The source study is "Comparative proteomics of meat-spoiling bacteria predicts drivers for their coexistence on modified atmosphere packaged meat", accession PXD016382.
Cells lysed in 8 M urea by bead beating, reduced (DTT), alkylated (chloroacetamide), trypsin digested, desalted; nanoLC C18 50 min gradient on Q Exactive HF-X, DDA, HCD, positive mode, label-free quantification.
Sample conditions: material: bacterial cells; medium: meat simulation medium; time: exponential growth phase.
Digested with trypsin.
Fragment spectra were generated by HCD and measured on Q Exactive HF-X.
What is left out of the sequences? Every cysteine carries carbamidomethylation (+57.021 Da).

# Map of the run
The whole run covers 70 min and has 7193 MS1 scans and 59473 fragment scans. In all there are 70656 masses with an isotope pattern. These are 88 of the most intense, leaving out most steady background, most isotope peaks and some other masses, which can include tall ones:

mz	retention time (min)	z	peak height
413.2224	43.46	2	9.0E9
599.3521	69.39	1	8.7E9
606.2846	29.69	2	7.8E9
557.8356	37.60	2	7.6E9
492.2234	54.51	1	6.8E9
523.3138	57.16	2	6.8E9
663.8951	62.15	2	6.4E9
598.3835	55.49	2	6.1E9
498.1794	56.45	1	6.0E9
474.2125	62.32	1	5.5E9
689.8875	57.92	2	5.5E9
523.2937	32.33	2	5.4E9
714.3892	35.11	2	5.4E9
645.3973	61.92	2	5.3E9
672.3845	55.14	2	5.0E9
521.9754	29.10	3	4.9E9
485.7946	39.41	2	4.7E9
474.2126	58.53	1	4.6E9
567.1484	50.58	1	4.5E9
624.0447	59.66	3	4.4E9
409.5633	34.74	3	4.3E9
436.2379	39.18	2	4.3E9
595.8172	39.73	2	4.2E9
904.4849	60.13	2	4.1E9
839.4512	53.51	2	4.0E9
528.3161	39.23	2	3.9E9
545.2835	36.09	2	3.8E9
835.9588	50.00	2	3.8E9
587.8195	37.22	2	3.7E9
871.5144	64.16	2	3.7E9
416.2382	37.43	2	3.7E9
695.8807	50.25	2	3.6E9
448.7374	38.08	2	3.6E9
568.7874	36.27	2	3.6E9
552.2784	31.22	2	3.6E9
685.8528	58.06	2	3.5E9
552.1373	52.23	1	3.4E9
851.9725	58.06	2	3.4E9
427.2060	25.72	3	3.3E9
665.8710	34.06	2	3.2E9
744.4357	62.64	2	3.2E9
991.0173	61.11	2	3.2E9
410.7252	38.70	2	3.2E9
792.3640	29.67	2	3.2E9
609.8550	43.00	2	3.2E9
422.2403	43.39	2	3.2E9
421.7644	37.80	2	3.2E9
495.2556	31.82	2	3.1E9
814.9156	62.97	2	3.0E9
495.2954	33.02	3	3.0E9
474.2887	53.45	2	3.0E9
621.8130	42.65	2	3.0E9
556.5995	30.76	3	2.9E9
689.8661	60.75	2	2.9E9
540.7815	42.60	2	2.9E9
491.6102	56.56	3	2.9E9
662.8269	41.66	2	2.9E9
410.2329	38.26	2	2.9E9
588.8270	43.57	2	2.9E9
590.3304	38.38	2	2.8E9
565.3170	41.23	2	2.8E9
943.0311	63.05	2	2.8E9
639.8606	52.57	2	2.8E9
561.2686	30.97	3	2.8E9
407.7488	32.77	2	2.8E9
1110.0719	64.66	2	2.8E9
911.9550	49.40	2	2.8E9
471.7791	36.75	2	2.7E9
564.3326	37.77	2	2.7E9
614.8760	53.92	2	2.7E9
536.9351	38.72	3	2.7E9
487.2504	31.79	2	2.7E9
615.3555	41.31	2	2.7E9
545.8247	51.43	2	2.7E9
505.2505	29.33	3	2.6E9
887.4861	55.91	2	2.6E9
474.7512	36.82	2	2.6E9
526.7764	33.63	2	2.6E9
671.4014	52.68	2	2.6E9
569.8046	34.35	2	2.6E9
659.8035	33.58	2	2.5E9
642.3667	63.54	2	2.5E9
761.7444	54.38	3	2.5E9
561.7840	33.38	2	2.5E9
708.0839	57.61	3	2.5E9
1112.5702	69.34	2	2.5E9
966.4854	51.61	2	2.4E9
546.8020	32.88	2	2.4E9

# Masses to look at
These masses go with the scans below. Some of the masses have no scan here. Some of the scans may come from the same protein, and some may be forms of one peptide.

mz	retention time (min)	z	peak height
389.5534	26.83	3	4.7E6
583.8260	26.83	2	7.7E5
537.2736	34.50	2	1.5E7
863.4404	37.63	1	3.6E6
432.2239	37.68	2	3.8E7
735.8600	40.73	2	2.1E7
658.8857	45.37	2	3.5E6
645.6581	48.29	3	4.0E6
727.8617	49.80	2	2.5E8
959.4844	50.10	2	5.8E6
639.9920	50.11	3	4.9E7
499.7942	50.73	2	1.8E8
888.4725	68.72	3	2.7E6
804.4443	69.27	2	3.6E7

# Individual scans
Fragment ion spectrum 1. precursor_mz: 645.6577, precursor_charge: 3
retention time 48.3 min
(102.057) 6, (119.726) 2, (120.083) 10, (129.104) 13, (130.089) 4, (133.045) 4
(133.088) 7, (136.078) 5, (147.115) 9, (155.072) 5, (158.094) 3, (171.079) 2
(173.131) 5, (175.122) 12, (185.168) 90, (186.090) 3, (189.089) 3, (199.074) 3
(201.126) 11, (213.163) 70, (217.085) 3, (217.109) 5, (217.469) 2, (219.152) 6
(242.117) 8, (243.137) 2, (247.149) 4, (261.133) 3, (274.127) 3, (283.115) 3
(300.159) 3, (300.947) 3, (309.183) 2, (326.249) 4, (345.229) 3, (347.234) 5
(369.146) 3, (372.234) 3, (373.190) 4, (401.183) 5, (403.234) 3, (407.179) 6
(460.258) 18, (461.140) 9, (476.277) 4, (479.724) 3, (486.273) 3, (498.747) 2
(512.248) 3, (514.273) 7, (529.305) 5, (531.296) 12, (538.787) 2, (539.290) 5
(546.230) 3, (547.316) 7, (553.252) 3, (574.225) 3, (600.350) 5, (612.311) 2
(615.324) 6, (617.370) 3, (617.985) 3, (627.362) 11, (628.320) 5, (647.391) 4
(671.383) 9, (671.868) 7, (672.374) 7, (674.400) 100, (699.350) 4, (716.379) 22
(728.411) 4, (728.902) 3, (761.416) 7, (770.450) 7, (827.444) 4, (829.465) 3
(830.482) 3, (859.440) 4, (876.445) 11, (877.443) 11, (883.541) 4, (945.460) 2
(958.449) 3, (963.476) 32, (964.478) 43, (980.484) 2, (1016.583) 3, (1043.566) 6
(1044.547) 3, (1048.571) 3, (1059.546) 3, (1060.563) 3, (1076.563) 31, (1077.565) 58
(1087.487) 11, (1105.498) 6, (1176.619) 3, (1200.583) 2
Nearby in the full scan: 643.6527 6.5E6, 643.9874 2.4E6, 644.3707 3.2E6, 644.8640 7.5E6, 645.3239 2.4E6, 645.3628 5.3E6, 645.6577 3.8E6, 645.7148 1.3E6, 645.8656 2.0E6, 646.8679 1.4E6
Peak labels: 175.122 [y1 +R], 403.234 [y3 +LD], 460.258 [y4 +G], 531.296 [y5 +A], 716.379 [y7 +AN], 829.465 [y8 +I], 615.324 [y11 2+ +RDE], 671.868 [y12 2+ +L], 728.411 [y13 2+ +I], 859.440 [y15 2+ +DM(+15.99)], 217.085 [b2 +ES], 1105.498 [b9], 553.252 [b9 2+], 158.094 [y1-NH3], 514.273 [y5-NH3], 628.320 [y6-NH3], 699.350 [y7-NH3], 827.444 [y15-CH4SO 2+], 199.074 [b2-H2O], 461.140 [b4-H2O], 574.225 [b5-H2O], 958.449 [b8-H2O], 479.724 [b8-H2O 2+], 1087.487 [b9-H2O], 1200.583 [b10-H2O], 102.057 [a1], 189.089 [a2], 672.374 [y12 2+ 13C]
Candidates, best first:
1) ESDM(+15.99)ILRDEIANAGLDR at M+1 99%
Protein: GMP synthase [glutamine-hydrolyzing] (guaA, A0A5F0MV55)

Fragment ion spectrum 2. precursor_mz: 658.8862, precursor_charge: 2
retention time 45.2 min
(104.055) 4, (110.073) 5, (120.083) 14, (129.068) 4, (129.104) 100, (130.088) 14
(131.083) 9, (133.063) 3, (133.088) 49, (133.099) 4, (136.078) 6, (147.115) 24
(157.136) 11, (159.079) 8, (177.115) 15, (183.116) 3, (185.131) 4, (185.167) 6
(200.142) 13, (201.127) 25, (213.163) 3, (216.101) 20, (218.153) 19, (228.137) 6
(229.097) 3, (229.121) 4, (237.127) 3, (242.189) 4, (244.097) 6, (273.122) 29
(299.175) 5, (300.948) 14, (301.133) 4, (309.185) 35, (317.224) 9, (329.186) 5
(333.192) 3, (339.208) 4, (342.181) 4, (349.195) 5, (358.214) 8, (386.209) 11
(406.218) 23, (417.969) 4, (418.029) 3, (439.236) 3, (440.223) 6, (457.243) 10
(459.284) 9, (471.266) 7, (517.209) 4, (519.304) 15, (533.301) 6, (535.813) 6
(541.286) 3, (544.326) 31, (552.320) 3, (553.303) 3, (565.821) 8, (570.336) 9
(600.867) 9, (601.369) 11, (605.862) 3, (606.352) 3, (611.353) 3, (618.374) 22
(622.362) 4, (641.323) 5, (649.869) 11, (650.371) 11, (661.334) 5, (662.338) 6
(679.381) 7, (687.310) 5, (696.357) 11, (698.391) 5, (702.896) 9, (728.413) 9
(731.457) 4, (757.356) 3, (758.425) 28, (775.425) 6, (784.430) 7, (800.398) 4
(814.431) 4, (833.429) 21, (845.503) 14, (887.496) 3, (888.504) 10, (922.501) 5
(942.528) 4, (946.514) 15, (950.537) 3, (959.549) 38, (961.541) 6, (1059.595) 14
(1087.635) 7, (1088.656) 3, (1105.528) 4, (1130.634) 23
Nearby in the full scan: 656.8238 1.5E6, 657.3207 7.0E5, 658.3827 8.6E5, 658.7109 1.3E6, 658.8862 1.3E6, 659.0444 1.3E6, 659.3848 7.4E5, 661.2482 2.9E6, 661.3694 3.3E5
Peak labels: none
Candidates, best first: unassigned

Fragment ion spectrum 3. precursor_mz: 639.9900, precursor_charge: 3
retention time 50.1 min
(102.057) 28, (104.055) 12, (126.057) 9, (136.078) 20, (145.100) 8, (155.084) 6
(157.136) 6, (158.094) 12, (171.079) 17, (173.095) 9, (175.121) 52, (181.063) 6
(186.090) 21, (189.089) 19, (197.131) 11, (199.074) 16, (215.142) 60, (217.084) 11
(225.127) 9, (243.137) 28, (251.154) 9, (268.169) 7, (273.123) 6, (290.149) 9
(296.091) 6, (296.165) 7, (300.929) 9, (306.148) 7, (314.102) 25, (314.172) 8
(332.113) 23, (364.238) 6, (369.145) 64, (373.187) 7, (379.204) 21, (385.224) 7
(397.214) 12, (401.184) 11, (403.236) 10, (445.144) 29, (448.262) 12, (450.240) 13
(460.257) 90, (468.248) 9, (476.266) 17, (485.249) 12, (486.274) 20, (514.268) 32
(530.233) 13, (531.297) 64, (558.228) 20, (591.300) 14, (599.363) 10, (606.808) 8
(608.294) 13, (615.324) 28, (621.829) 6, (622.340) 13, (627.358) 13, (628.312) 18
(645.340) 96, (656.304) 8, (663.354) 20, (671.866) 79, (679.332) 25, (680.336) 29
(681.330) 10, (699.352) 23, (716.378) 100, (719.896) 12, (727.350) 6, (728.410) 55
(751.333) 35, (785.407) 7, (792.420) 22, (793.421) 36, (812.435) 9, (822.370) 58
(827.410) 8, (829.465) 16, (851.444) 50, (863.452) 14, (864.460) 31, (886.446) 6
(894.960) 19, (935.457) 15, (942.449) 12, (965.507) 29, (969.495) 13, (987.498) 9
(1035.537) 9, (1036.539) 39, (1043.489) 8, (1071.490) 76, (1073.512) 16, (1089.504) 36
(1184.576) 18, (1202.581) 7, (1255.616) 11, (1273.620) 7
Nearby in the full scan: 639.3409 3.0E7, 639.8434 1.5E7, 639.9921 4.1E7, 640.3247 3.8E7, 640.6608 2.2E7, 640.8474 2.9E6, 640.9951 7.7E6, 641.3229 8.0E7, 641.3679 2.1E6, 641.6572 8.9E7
Peak labels: 175.121 [y1 +R], 290.149 [y2 +D], 403.236 [y3 +L], 460.257 [y4 +G], 531.297 [y5 +A], 645.340 [y6 +N], 716.378 [y7 +A], 829.465 [y8 +I], 615.324 [y11 2+ +RDE], 671.866 [y12 2+ +L], 728.410 [y13 2+ +I], 851.444 [y15 2+ +DM], 894.960 [y16 2+ +S], 217.084 [b2 +ES], 332.113 [b3 +D], 1089.504 [b9], 1202.581 [b10 +I], 1273.620 [b11 +A], 158.094 [y1-NH3], 273.123 [y2-NH3], 385.224 [y3-H2O], 514.268 [y5-NH3], 628.312 [y6-NH3], 699.352 [y7-NH3], 812.435 [y8-NH3], 606.808 [y11-NH3 2+], 663.354 [y12-NH3 2+], 719.896 [y13-NH3 2+], 886.446 [y16-NH3 2+], 199.074 [b2-H2O], 314.102 [b3-H2O], 445.144 [b4-H2O], 558.228 [b5-H2O], 942.449 [b8-H2O], 1071.490 [b9-H2O], 1184.576 [b10-H2O], 1255.616 [b11-H2O], 102.057 [a1], 189.089 [a2], 186.090 [internal AN], 401.184 [internal RDE], 104.055 [immonium M]
Candidates, best first:
1) ESDMILRDEIANAGLDR 99%
Protein: GMP synthase [glutamine-hydrolyzing] (guaA, A0A5F0MV55)
Probably mixed in: ELATALACGPFK [z=2] - 243.137 [b2], 314.172 [b3], 448.262 [y4], 608.294 [y5], 679.332 [y6], 792.420 [y7], 863.452 [y8], 1035.537 [y10]

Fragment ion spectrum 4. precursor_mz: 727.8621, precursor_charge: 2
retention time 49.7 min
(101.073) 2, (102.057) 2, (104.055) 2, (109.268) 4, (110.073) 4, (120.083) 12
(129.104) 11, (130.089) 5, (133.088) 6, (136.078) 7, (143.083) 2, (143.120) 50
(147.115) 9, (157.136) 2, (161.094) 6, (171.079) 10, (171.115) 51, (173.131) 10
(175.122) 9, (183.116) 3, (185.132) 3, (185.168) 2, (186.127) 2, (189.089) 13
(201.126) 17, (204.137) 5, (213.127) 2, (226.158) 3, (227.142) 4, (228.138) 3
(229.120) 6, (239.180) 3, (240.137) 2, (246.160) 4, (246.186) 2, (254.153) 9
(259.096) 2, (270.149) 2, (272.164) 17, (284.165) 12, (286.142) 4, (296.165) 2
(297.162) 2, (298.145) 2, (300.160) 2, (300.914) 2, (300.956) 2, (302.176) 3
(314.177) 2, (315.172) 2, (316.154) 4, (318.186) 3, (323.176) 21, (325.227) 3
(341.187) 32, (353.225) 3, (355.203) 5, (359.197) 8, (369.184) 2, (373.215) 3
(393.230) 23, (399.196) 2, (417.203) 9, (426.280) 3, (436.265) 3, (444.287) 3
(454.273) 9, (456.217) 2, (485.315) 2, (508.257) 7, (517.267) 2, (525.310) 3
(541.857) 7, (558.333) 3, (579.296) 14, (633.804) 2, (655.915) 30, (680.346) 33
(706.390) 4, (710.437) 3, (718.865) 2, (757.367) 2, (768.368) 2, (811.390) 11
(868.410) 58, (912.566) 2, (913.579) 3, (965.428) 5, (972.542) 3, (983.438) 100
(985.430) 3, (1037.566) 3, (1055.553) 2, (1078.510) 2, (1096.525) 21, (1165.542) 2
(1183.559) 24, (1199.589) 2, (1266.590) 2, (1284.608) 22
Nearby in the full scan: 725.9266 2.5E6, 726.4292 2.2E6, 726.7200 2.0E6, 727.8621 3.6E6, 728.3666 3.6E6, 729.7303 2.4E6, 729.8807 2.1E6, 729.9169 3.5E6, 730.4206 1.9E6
Peak labels: 175.122 [y1 +R], 246.160 [y2 +A], 393.230 [y3 +F], 508.257 [y4 +D], 579.296 [y5 +A], 680.346 [y6 +T], 811.390 [y7 +M], 868.410 [y8 +G], 983.438 [y9 +D], 1096.525 [y10 +I], 1183.559 [y11 +S], 1284.608 [y12 +T], 171.115 [b2 +AV], 272.164 [b3 +T], 359.197 [b4 +S], 965.428 [y9-H2O], 1078.510 [y10-H2O], 1165.542 [y11-H2O], 1266.590 [y12-H2O], 633.804 [y12-H2O 2+], 254.153 [b3-H2O], 341.187 [b4-H2O], 454.273 [b5-H2O], 757.367 [b8-H2O], 143.120 [a2], 161.094 [internal TS-CO], 171.079 [internal TS-H2O], 173.131 [internal VT-CO], 183.116 [internal VT-H2O], 189.089 [internal TS], 201.126 [internal VT], 229.120 [internal ID], 284.165 [internal TSI-H2O], 286.142 [internal IDG], 298.145 [internal SID-H2O], 302.176 [internal TSI], 316.154 [internal SID], 417.203 [internal TSID], 104.055 [immonium M], 120.083 [immonium F]
Candidates, best first:
1) AVTSIDGMTADFAR 99%
Protein: GMP synthase [glutamine-hydrolyzing] (guaA, A0A5F0MV55)

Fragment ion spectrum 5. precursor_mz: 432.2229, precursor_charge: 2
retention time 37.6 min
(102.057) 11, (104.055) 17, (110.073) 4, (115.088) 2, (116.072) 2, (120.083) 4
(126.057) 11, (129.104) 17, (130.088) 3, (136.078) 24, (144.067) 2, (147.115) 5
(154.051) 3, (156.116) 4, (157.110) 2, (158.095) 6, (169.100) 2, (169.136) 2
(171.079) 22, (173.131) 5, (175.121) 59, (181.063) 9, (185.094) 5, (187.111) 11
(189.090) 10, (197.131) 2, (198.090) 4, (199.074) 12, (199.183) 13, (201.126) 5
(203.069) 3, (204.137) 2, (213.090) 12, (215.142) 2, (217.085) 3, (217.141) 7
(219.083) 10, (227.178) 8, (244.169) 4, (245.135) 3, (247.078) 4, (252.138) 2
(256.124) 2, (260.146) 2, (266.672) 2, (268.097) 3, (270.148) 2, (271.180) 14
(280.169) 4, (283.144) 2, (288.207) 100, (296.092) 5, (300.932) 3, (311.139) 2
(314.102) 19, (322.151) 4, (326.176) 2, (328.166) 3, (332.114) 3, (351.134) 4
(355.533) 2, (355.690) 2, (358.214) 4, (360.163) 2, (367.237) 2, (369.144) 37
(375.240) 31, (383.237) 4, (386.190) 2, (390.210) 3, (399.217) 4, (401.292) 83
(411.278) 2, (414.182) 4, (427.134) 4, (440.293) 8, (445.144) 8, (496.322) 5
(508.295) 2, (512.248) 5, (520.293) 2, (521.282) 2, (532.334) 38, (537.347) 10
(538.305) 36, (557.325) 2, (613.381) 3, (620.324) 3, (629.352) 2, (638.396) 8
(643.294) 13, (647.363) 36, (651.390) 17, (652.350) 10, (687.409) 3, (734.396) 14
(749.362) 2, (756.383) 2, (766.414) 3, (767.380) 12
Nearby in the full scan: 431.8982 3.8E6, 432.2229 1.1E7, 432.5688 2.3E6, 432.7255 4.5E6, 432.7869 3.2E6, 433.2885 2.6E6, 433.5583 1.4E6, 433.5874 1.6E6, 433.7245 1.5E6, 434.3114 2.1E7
Against scan 3, the neutral mass is about 1054.52 Da lighter. The peaks in common include that scan's b2, b3 and y1.
Peak labels: 175.121 [y1 +R], 288.207 [y2 +L], 401.292 [y3 +I], 532.334 [y4 +M], 266.672 [y4 2+], 647.363 [y5 +D], 734.396 [y6 +S], 217.085 [b2 +ES], 332.114 [b3 +D], 157.110 [y1-H2O], 158.095 [y1-NH3], 271.180 [y2-NH3], 629.352 [y5-H2O], 199.074 [b2-H2O], 314.102 [b3-H2O], 445.144 [b4-H2O], 102.057 [a1], 189.090 [a2], 199.183 [internal IL-CO], 203.069 [internal SD], 217.141 [internal MI-CO], 219.083 [internal DM-CO], 227.178 [internal IL], 245.135 [internal MI], 247.078 [internal DM], 360.163 [internal DMI], 104.055 [immonium M]
Candidates, best first:
1) ESDMILR 99%
Protein: GMP synthase [glutamine-hydrolyzing] (guaA, A0A5F0MV55)

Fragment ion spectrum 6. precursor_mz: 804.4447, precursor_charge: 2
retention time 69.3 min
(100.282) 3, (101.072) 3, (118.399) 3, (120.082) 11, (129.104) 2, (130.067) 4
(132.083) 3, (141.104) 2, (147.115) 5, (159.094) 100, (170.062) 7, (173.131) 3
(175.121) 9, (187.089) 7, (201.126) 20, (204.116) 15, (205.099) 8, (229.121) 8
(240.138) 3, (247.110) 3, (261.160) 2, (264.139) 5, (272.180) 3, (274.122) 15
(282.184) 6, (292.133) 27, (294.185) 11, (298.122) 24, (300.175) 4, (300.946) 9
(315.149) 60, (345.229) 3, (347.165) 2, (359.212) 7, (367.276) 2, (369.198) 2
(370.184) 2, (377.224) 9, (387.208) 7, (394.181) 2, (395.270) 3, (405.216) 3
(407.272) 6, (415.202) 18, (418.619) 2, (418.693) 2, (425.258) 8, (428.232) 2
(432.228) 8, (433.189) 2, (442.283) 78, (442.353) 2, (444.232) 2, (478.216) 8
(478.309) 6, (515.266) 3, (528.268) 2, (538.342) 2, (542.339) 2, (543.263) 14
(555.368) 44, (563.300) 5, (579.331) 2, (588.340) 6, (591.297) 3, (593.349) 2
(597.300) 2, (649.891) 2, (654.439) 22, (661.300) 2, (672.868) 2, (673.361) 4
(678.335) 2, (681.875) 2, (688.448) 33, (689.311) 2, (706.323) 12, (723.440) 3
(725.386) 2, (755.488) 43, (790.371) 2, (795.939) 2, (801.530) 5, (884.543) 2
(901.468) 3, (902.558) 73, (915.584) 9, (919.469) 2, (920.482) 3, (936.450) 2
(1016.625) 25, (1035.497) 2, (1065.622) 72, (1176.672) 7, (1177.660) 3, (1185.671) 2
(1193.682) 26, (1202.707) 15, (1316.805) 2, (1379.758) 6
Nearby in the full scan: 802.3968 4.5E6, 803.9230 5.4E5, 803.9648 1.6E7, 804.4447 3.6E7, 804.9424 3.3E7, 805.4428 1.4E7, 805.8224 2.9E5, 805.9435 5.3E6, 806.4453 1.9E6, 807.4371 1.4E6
Peak labels: 175.121 [y1 +R], 345.229 [y3 +GI], 442.283 [y4 +P], 555.368 [y5 +L], 654.439 [y6 +V], 755.488 [y7 +T], 902.558 [y8 +F], 1065.622 [y9 +Y], 1193.682 [y10 +Q], 1379.758 [y11 +W], 229.121 [b2 +DI], 415.202 [b3 +W], 543.263 [b4 +Q], 706.323 [b5 +Y], 425.258 [y4-NH3], 538.342 [y5-NH3], 884.543 [y8-H2O], 588.340 [y10-H2O 2+], 681.875 [y11-NH3 2+], 1035.497 [b8-H2O], 201.126 [a2], 387.208 [a3], 515.266 [a4], 678.335 [a5], 264.139 [internal QY-CO], 272.180 [internal IW-CO], 292.133 [internal QY], 300.175 [internal IW], 315.149 [internal WQ], 428.232 [internal IWQ], 478.216 [internal WQY], 591.297 [internal IWQY], 101.072 [immonium Q], 120.082 [immonium F], 159.094 [immonium W]
Candidates, best first:
1) DIWQYFTVLPGIR 99%
Protein: GMP synthase [glutamine-hydrolyzing] (guaA, A0A5F0MV55)

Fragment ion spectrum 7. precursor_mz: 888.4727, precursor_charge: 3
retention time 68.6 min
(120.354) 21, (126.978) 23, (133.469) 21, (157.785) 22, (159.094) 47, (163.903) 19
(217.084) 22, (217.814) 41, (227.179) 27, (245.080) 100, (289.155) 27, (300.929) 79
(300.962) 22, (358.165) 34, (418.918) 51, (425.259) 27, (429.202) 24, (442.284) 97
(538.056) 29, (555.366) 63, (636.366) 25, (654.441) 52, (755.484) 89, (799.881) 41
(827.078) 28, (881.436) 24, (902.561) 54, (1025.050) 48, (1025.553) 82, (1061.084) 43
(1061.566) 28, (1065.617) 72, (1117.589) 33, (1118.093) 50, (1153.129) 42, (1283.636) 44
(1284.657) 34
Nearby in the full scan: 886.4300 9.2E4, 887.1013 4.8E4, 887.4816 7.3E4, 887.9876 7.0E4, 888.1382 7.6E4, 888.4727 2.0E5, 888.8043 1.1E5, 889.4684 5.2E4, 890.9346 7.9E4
Peak labels: 442.284 [y4], 555.366 [y5 +L], 654.441 [y6 +V], 755.484 [y7 +T], 902.561 [y8 +F], 1065.617 [y9 +Y], 1025.050 [y17 2+], 1117.589 [y19 2+ +NA], 1153.129 [y20 2+ +A], 245.080 [b2 +DE], 358.165 [b3 +I], 429.202 [b4 +A], 1283.636 [b12], 425.259 [y4-NH3], 217.084 [a2], 159.094 [immonium W], 1025.553 [y17 2+ 13C], 1118.093 [y19 2+ 13C]
Candidates, best first:
1) DEIANAGLDRDIWQYFTVLPGIR at M+1 65%
2) DEIANAGLDRDIWQ(+0.98)YFTVLPGIR 35%
Protein: GMP synthase [glutamine-hydrolyzing] (guaA, A0A5F0MV55)

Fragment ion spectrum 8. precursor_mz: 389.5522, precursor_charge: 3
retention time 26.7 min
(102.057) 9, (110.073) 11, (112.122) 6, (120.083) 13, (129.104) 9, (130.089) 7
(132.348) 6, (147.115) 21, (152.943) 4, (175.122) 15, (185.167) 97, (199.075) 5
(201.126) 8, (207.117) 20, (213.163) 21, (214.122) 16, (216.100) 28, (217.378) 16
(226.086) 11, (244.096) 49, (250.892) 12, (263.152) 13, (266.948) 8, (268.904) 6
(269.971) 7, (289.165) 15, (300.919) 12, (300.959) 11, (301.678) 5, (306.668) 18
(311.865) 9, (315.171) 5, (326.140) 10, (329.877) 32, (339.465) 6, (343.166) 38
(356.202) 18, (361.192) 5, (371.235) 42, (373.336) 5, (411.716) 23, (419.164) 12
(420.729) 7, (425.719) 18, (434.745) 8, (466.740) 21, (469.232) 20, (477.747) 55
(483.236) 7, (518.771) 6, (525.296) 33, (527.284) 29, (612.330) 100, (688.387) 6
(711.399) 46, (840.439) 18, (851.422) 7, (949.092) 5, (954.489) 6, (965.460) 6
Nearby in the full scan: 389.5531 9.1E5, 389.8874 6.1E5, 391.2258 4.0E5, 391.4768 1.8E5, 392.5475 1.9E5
Peak labels: 175.122 [y1 +R], 289.165 [y2 +N], 525.296 [y4 +HV], 263.152 [y4 2+], 612.330 [y5 +S], 306.668 [y5 2+], 711.399 [y6 +V], 356.202 [y6 2+], 840.439 [y7 +E], 420.729 [y7 2+], 954.489 [y8 +N], 477.747 [y8 2+], 527.284 [y9 2+ +V], 213.163 [b2 +IV], 411.716 [y7-H2O 2+], 469.232 [y8-NH3 2+], 518.771 [y9-NH3 2+], 185.167 [a2], 214.122 [internal VN], 216.100 [internal NE-CO], 226.086 [internal NE-H2O], 244.096 [internal NE], 343.166 [internal VNE], 102.057 [immonium E], 110.073 [immonium H]
Candidates, best first:
1) IVNEVSHVNR 99%
Protein: GMP synthase [glutamine-hydrolyzing] (guaA, A0A5F0MV55)

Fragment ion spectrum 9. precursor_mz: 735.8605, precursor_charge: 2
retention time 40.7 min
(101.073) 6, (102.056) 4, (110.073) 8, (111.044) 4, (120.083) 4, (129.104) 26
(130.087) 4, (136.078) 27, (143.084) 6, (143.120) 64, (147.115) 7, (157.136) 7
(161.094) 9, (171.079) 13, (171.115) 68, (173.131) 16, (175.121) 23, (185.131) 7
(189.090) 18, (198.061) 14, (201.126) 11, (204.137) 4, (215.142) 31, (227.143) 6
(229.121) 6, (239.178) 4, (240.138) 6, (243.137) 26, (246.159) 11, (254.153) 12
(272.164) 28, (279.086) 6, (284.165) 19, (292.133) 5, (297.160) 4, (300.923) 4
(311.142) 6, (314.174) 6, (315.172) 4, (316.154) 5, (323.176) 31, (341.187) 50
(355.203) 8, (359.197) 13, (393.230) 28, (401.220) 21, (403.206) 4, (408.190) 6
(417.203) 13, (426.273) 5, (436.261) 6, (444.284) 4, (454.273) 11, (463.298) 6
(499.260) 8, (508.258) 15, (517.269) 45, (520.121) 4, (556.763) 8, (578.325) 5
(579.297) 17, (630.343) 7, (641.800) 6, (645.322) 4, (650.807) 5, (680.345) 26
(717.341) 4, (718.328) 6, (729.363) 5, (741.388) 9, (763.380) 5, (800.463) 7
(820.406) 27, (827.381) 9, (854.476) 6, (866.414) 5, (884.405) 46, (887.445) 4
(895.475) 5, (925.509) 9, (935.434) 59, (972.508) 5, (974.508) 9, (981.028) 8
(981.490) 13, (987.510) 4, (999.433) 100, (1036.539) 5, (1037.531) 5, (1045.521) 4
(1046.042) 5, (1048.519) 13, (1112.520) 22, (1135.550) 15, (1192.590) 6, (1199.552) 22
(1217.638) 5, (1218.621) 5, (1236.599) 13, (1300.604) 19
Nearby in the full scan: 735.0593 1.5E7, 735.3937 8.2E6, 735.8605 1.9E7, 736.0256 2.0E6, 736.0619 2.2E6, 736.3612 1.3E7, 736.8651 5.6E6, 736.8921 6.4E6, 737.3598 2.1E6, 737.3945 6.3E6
Against scan 4, the neutral mass is about 16.00 Da heavier. The peaks in common include that scan's b3, b4, y1, y2, y3, y4, y5 and y6. Shifted by that mass: that scan's y7 to 827.381, y8 to 884.405, y9 to 999.433, y10 to 1112.520, y11 to 1199.552.
Peak labels: 175.121 [y1 +R], 246.159 [y2 +A], 393.230 [y3 +F], 508.258 [y4 +D], 579.297 [y5 +A], 680.345 [y6 +T], 827.381 [y7 +M(+15.99)], 884.405 [y8 +G], 999.433 [y9 +D], 1112.520 [y10 +I], 556.763 [y10 2+], 1199.552 [y11 +S], 1300.604 [y12 +T], 650.807 [y12 2+], 171.115 [b2 +AV], 272.164 [b3 +T], 359.197 [b4 +S], 763.380 [y7-CH4SO], 820.406 [y8-CH4SO], 935.434 [y9-CH4SO], 1048.519 [y10-CH4SO], 1135.550 [y11-CH4SO], 1236.599 [y12-CH4SO], 641.800 [y12-H2O 2+], 254.153 [b3-H2O], 341.187 [b4-H2O], 454.273 [b5-H2O], 143.120 [a2], 161.094 [internal TS-CO], 171.079 [internal TS-H2O], 173.131 [internal VT-CO], 189.090 [internal TS], 201.126 [internal VT], 229.121 [internal ID], 316.154 [internal SID], 417.203 [internal TSID], 120.083 [immonium F]
Candidates, best first:
1) AVTSIDGM(+15.99)TADFAR 99%
Protein: GMP synthase [glutamine-hydrolyzing] (guaA, A0A5F0MV55)
Probably mixed in: IEATTNKEVYQALYDTSKK [z=3] - 147.115 [y1], 243.137 [b2], 314.174 [b3], 578.325 [y5], 741.388 [y6], 854.476 [y7], 925.509 [y8]

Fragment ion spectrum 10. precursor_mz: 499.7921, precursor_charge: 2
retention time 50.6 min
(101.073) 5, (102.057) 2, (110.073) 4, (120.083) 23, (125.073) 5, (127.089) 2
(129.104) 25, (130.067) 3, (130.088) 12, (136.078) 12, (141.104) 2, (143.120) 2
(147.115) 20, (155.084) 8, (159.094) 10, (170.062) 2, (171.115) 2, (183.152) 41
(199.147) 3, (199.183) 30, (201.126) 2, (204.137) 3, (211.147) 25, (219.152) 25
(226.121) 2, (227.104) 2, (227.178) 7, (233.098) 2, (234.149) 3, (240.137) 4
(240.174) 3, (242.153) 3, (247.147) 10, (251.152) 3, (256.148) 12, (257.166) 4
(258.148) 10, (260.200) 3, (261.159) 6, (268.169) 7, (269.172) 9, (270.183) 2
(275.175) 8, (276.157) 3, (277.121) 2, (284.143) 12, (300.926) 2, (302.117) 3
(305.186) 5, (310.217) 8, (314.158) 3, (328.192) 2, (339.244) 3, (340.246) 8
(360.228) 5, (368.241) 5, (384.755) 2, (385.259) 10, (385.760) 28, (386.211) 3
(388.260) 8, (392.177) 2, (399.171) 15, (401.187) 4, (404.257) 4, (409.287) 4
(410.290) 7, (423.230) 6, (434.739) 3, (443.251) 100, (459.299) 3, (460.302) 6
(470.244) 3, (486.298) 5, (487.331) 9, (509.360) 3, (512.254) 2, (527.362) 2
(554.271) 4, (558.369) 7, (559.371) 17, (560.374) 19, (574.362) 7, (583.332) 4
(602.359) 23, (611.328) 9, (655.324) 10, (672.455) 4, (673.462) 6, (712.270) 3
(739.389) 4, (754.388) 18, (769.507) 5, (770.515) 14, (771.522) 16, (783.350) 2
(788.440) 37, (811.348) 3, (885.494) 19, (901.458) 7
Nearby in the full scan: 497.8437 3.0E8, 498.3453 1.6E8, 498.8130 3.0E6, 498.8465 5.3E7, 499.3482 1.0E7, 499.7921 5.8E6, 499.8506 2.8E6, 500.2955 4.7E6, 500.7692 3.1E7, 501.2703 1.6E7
Peak labels: 147.115 [y1 +K], 275.175 [y2 +Q], 388.260 [y3 +L], 487.331 [y4 +V], 602.359 [y5 +D], 788.440 [y6 +W], 885.494 [y7 +P], 443.251 [y7 2+], 211.147 [b2 +IP], 512.254 [b4 +WD], 611.328 [b5 +V], 129.104 [y1-H2O], 130.088 [y1-NH3], 257.166 [y2-H2O], 258.148 [y2-NH3], 386.211 [y6-NH3 2+], 434.739 [y7-NH3 2+], 183.152 [a2], 583.332 [a5], 328.192 [internal DVL], 399.171 [internal PWD], 401.187 [internal WDV], 739.389 [internal PWDVLQ], 101.073 [immonium Q], 159.094 [immonium W]
Candidates, best first:
1) IPWDVLQK 99%
Protein: GMP synthase [glutamine-hydrolyzing] (guaA, A0A5F0MV55)
Probably mixed in: VFVTMFEK [z=2] - 247.147 [b2], 276.157 [y2], 423.230 [y3], 554.271 [y4], 655.324 [y5], 754.388 [y6], 901.458 [y7]

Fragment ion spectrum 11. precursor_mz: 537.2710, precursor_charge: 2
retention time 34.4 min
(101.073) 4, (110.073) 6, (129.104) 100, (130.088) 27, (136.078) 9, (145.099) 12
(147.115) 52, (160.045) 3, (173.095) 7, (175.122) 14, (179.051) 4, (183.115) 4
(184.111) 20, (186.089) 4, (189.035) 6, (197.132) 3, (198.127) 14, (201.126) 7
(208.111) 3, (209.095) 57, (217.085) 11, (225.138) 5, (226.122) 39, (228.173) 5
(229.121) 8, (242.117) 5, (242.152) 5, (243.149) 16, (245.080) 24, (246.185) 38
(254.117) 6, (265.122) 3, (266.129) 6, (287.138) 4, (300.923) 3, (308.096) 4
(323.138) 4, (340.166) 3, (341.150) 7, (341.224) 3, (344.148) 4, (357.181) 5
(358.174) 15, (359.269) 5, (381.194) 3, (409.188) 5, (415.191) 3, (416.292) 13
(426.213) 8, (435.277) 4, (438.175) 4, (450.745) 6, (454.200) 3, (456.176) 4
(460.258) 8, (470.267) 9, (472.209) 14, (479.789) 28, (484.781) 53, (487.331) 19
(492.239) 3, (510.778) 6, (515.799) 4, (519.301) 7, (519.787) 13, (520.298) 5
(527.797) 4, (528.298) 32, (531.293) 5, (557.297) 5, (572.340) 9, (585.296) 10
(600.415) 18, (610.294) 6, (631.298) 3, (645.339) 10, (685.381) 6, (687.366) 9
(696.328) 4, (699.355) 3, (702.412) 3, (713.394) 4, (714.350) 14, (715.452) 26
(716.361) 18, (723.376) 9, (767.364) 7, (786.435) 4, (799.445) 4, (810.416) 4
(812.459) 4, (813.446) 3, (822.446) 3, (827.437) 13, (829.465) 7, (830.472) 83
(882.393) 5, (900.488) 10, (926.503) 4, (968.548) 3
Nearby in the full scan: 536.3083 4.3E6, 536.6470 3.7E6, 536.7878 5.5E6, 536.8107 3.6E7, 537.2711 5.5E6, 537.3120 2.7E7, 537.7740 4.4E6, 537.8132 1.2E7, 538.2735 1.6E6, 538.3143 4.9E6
Compared with scan 3, this peptide measures about 844.42 Da lighter. Shared peaks include scan 3's y1, y4, y5, y6 and y8. Moved by the same mass: that scan's b9 to 245.080 (b2 here).
Peak labels: 175.122 [y1 +R], 460.258 [y4 +GLD], 531.293 [y5 +A], 645.339 [y6 +N], 829.465 [y8 +IA], 245.080 [b2 +DE], 699.355 [y7-NH3], 767.364 [b8-NH3], 882.393 [b9-NH3], 217.085 [a2]
Candidates, best first:
1) DEIANAGLDR 90%
Protein: GMP synthase [glutamine-hydrolyzing] (guaA, A0A5F0MV55)
Probably mixed in: NKDDIAGIVK [z=2] - 147.115 [y1], 243.149 [b2], 246.185 [y2], 358.174 [b3], 359.269 [y3], 416.292 [y4], 487.331 [y5], 600.415 [y6], 714.350 [b7], 827.437 [b8], 830.472 [y8], 926.503 [b9]

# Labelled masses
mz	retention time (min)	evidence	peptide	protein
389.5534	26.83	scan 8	IVNEVSHVNR	guaA
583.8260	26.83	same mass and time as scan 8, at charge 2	IVNEVSHVNR	guaA
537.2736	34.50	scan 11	DEIANAGLDR	guaA
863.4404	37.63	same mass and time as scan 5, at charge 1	ESDMILR	guaA
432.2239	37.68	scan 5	ESDMILR	guaA
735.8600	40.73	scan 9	AVTSIDGM(+15.99)TADFAR	guaA
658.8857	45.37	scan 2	unknown	-
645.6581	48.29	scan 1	ESDM(+15.99)ILRDEIANAGLDR at M+1	guaA
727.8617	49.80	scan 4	AVTSIDGMTADFAR	guaA
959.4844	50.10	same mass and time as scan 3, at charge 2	ESDMILRDEIANAGLDR	guaA
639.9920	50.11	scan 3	ESDMILRDEIANAGLDR	guaA
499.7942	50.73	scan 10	IPWDVLQK	guaA
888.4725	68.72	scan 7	DEIANAGLDRDIWQYFTVLPGIR at M+1 (uncertain)	guaA
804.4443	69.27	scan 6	DIWQYFTVLPGIR	guaA

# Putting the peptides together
- Scans 1, 3, 4, 5, 6, 7, 8, 9, 10 and 11: 8 peptides of GMP synthase [glutamine-hydrolyzing] (guaA, A0A5F0MV55). These scans cover residues 413-442, 461-482 and 487-496 of its 512 residues.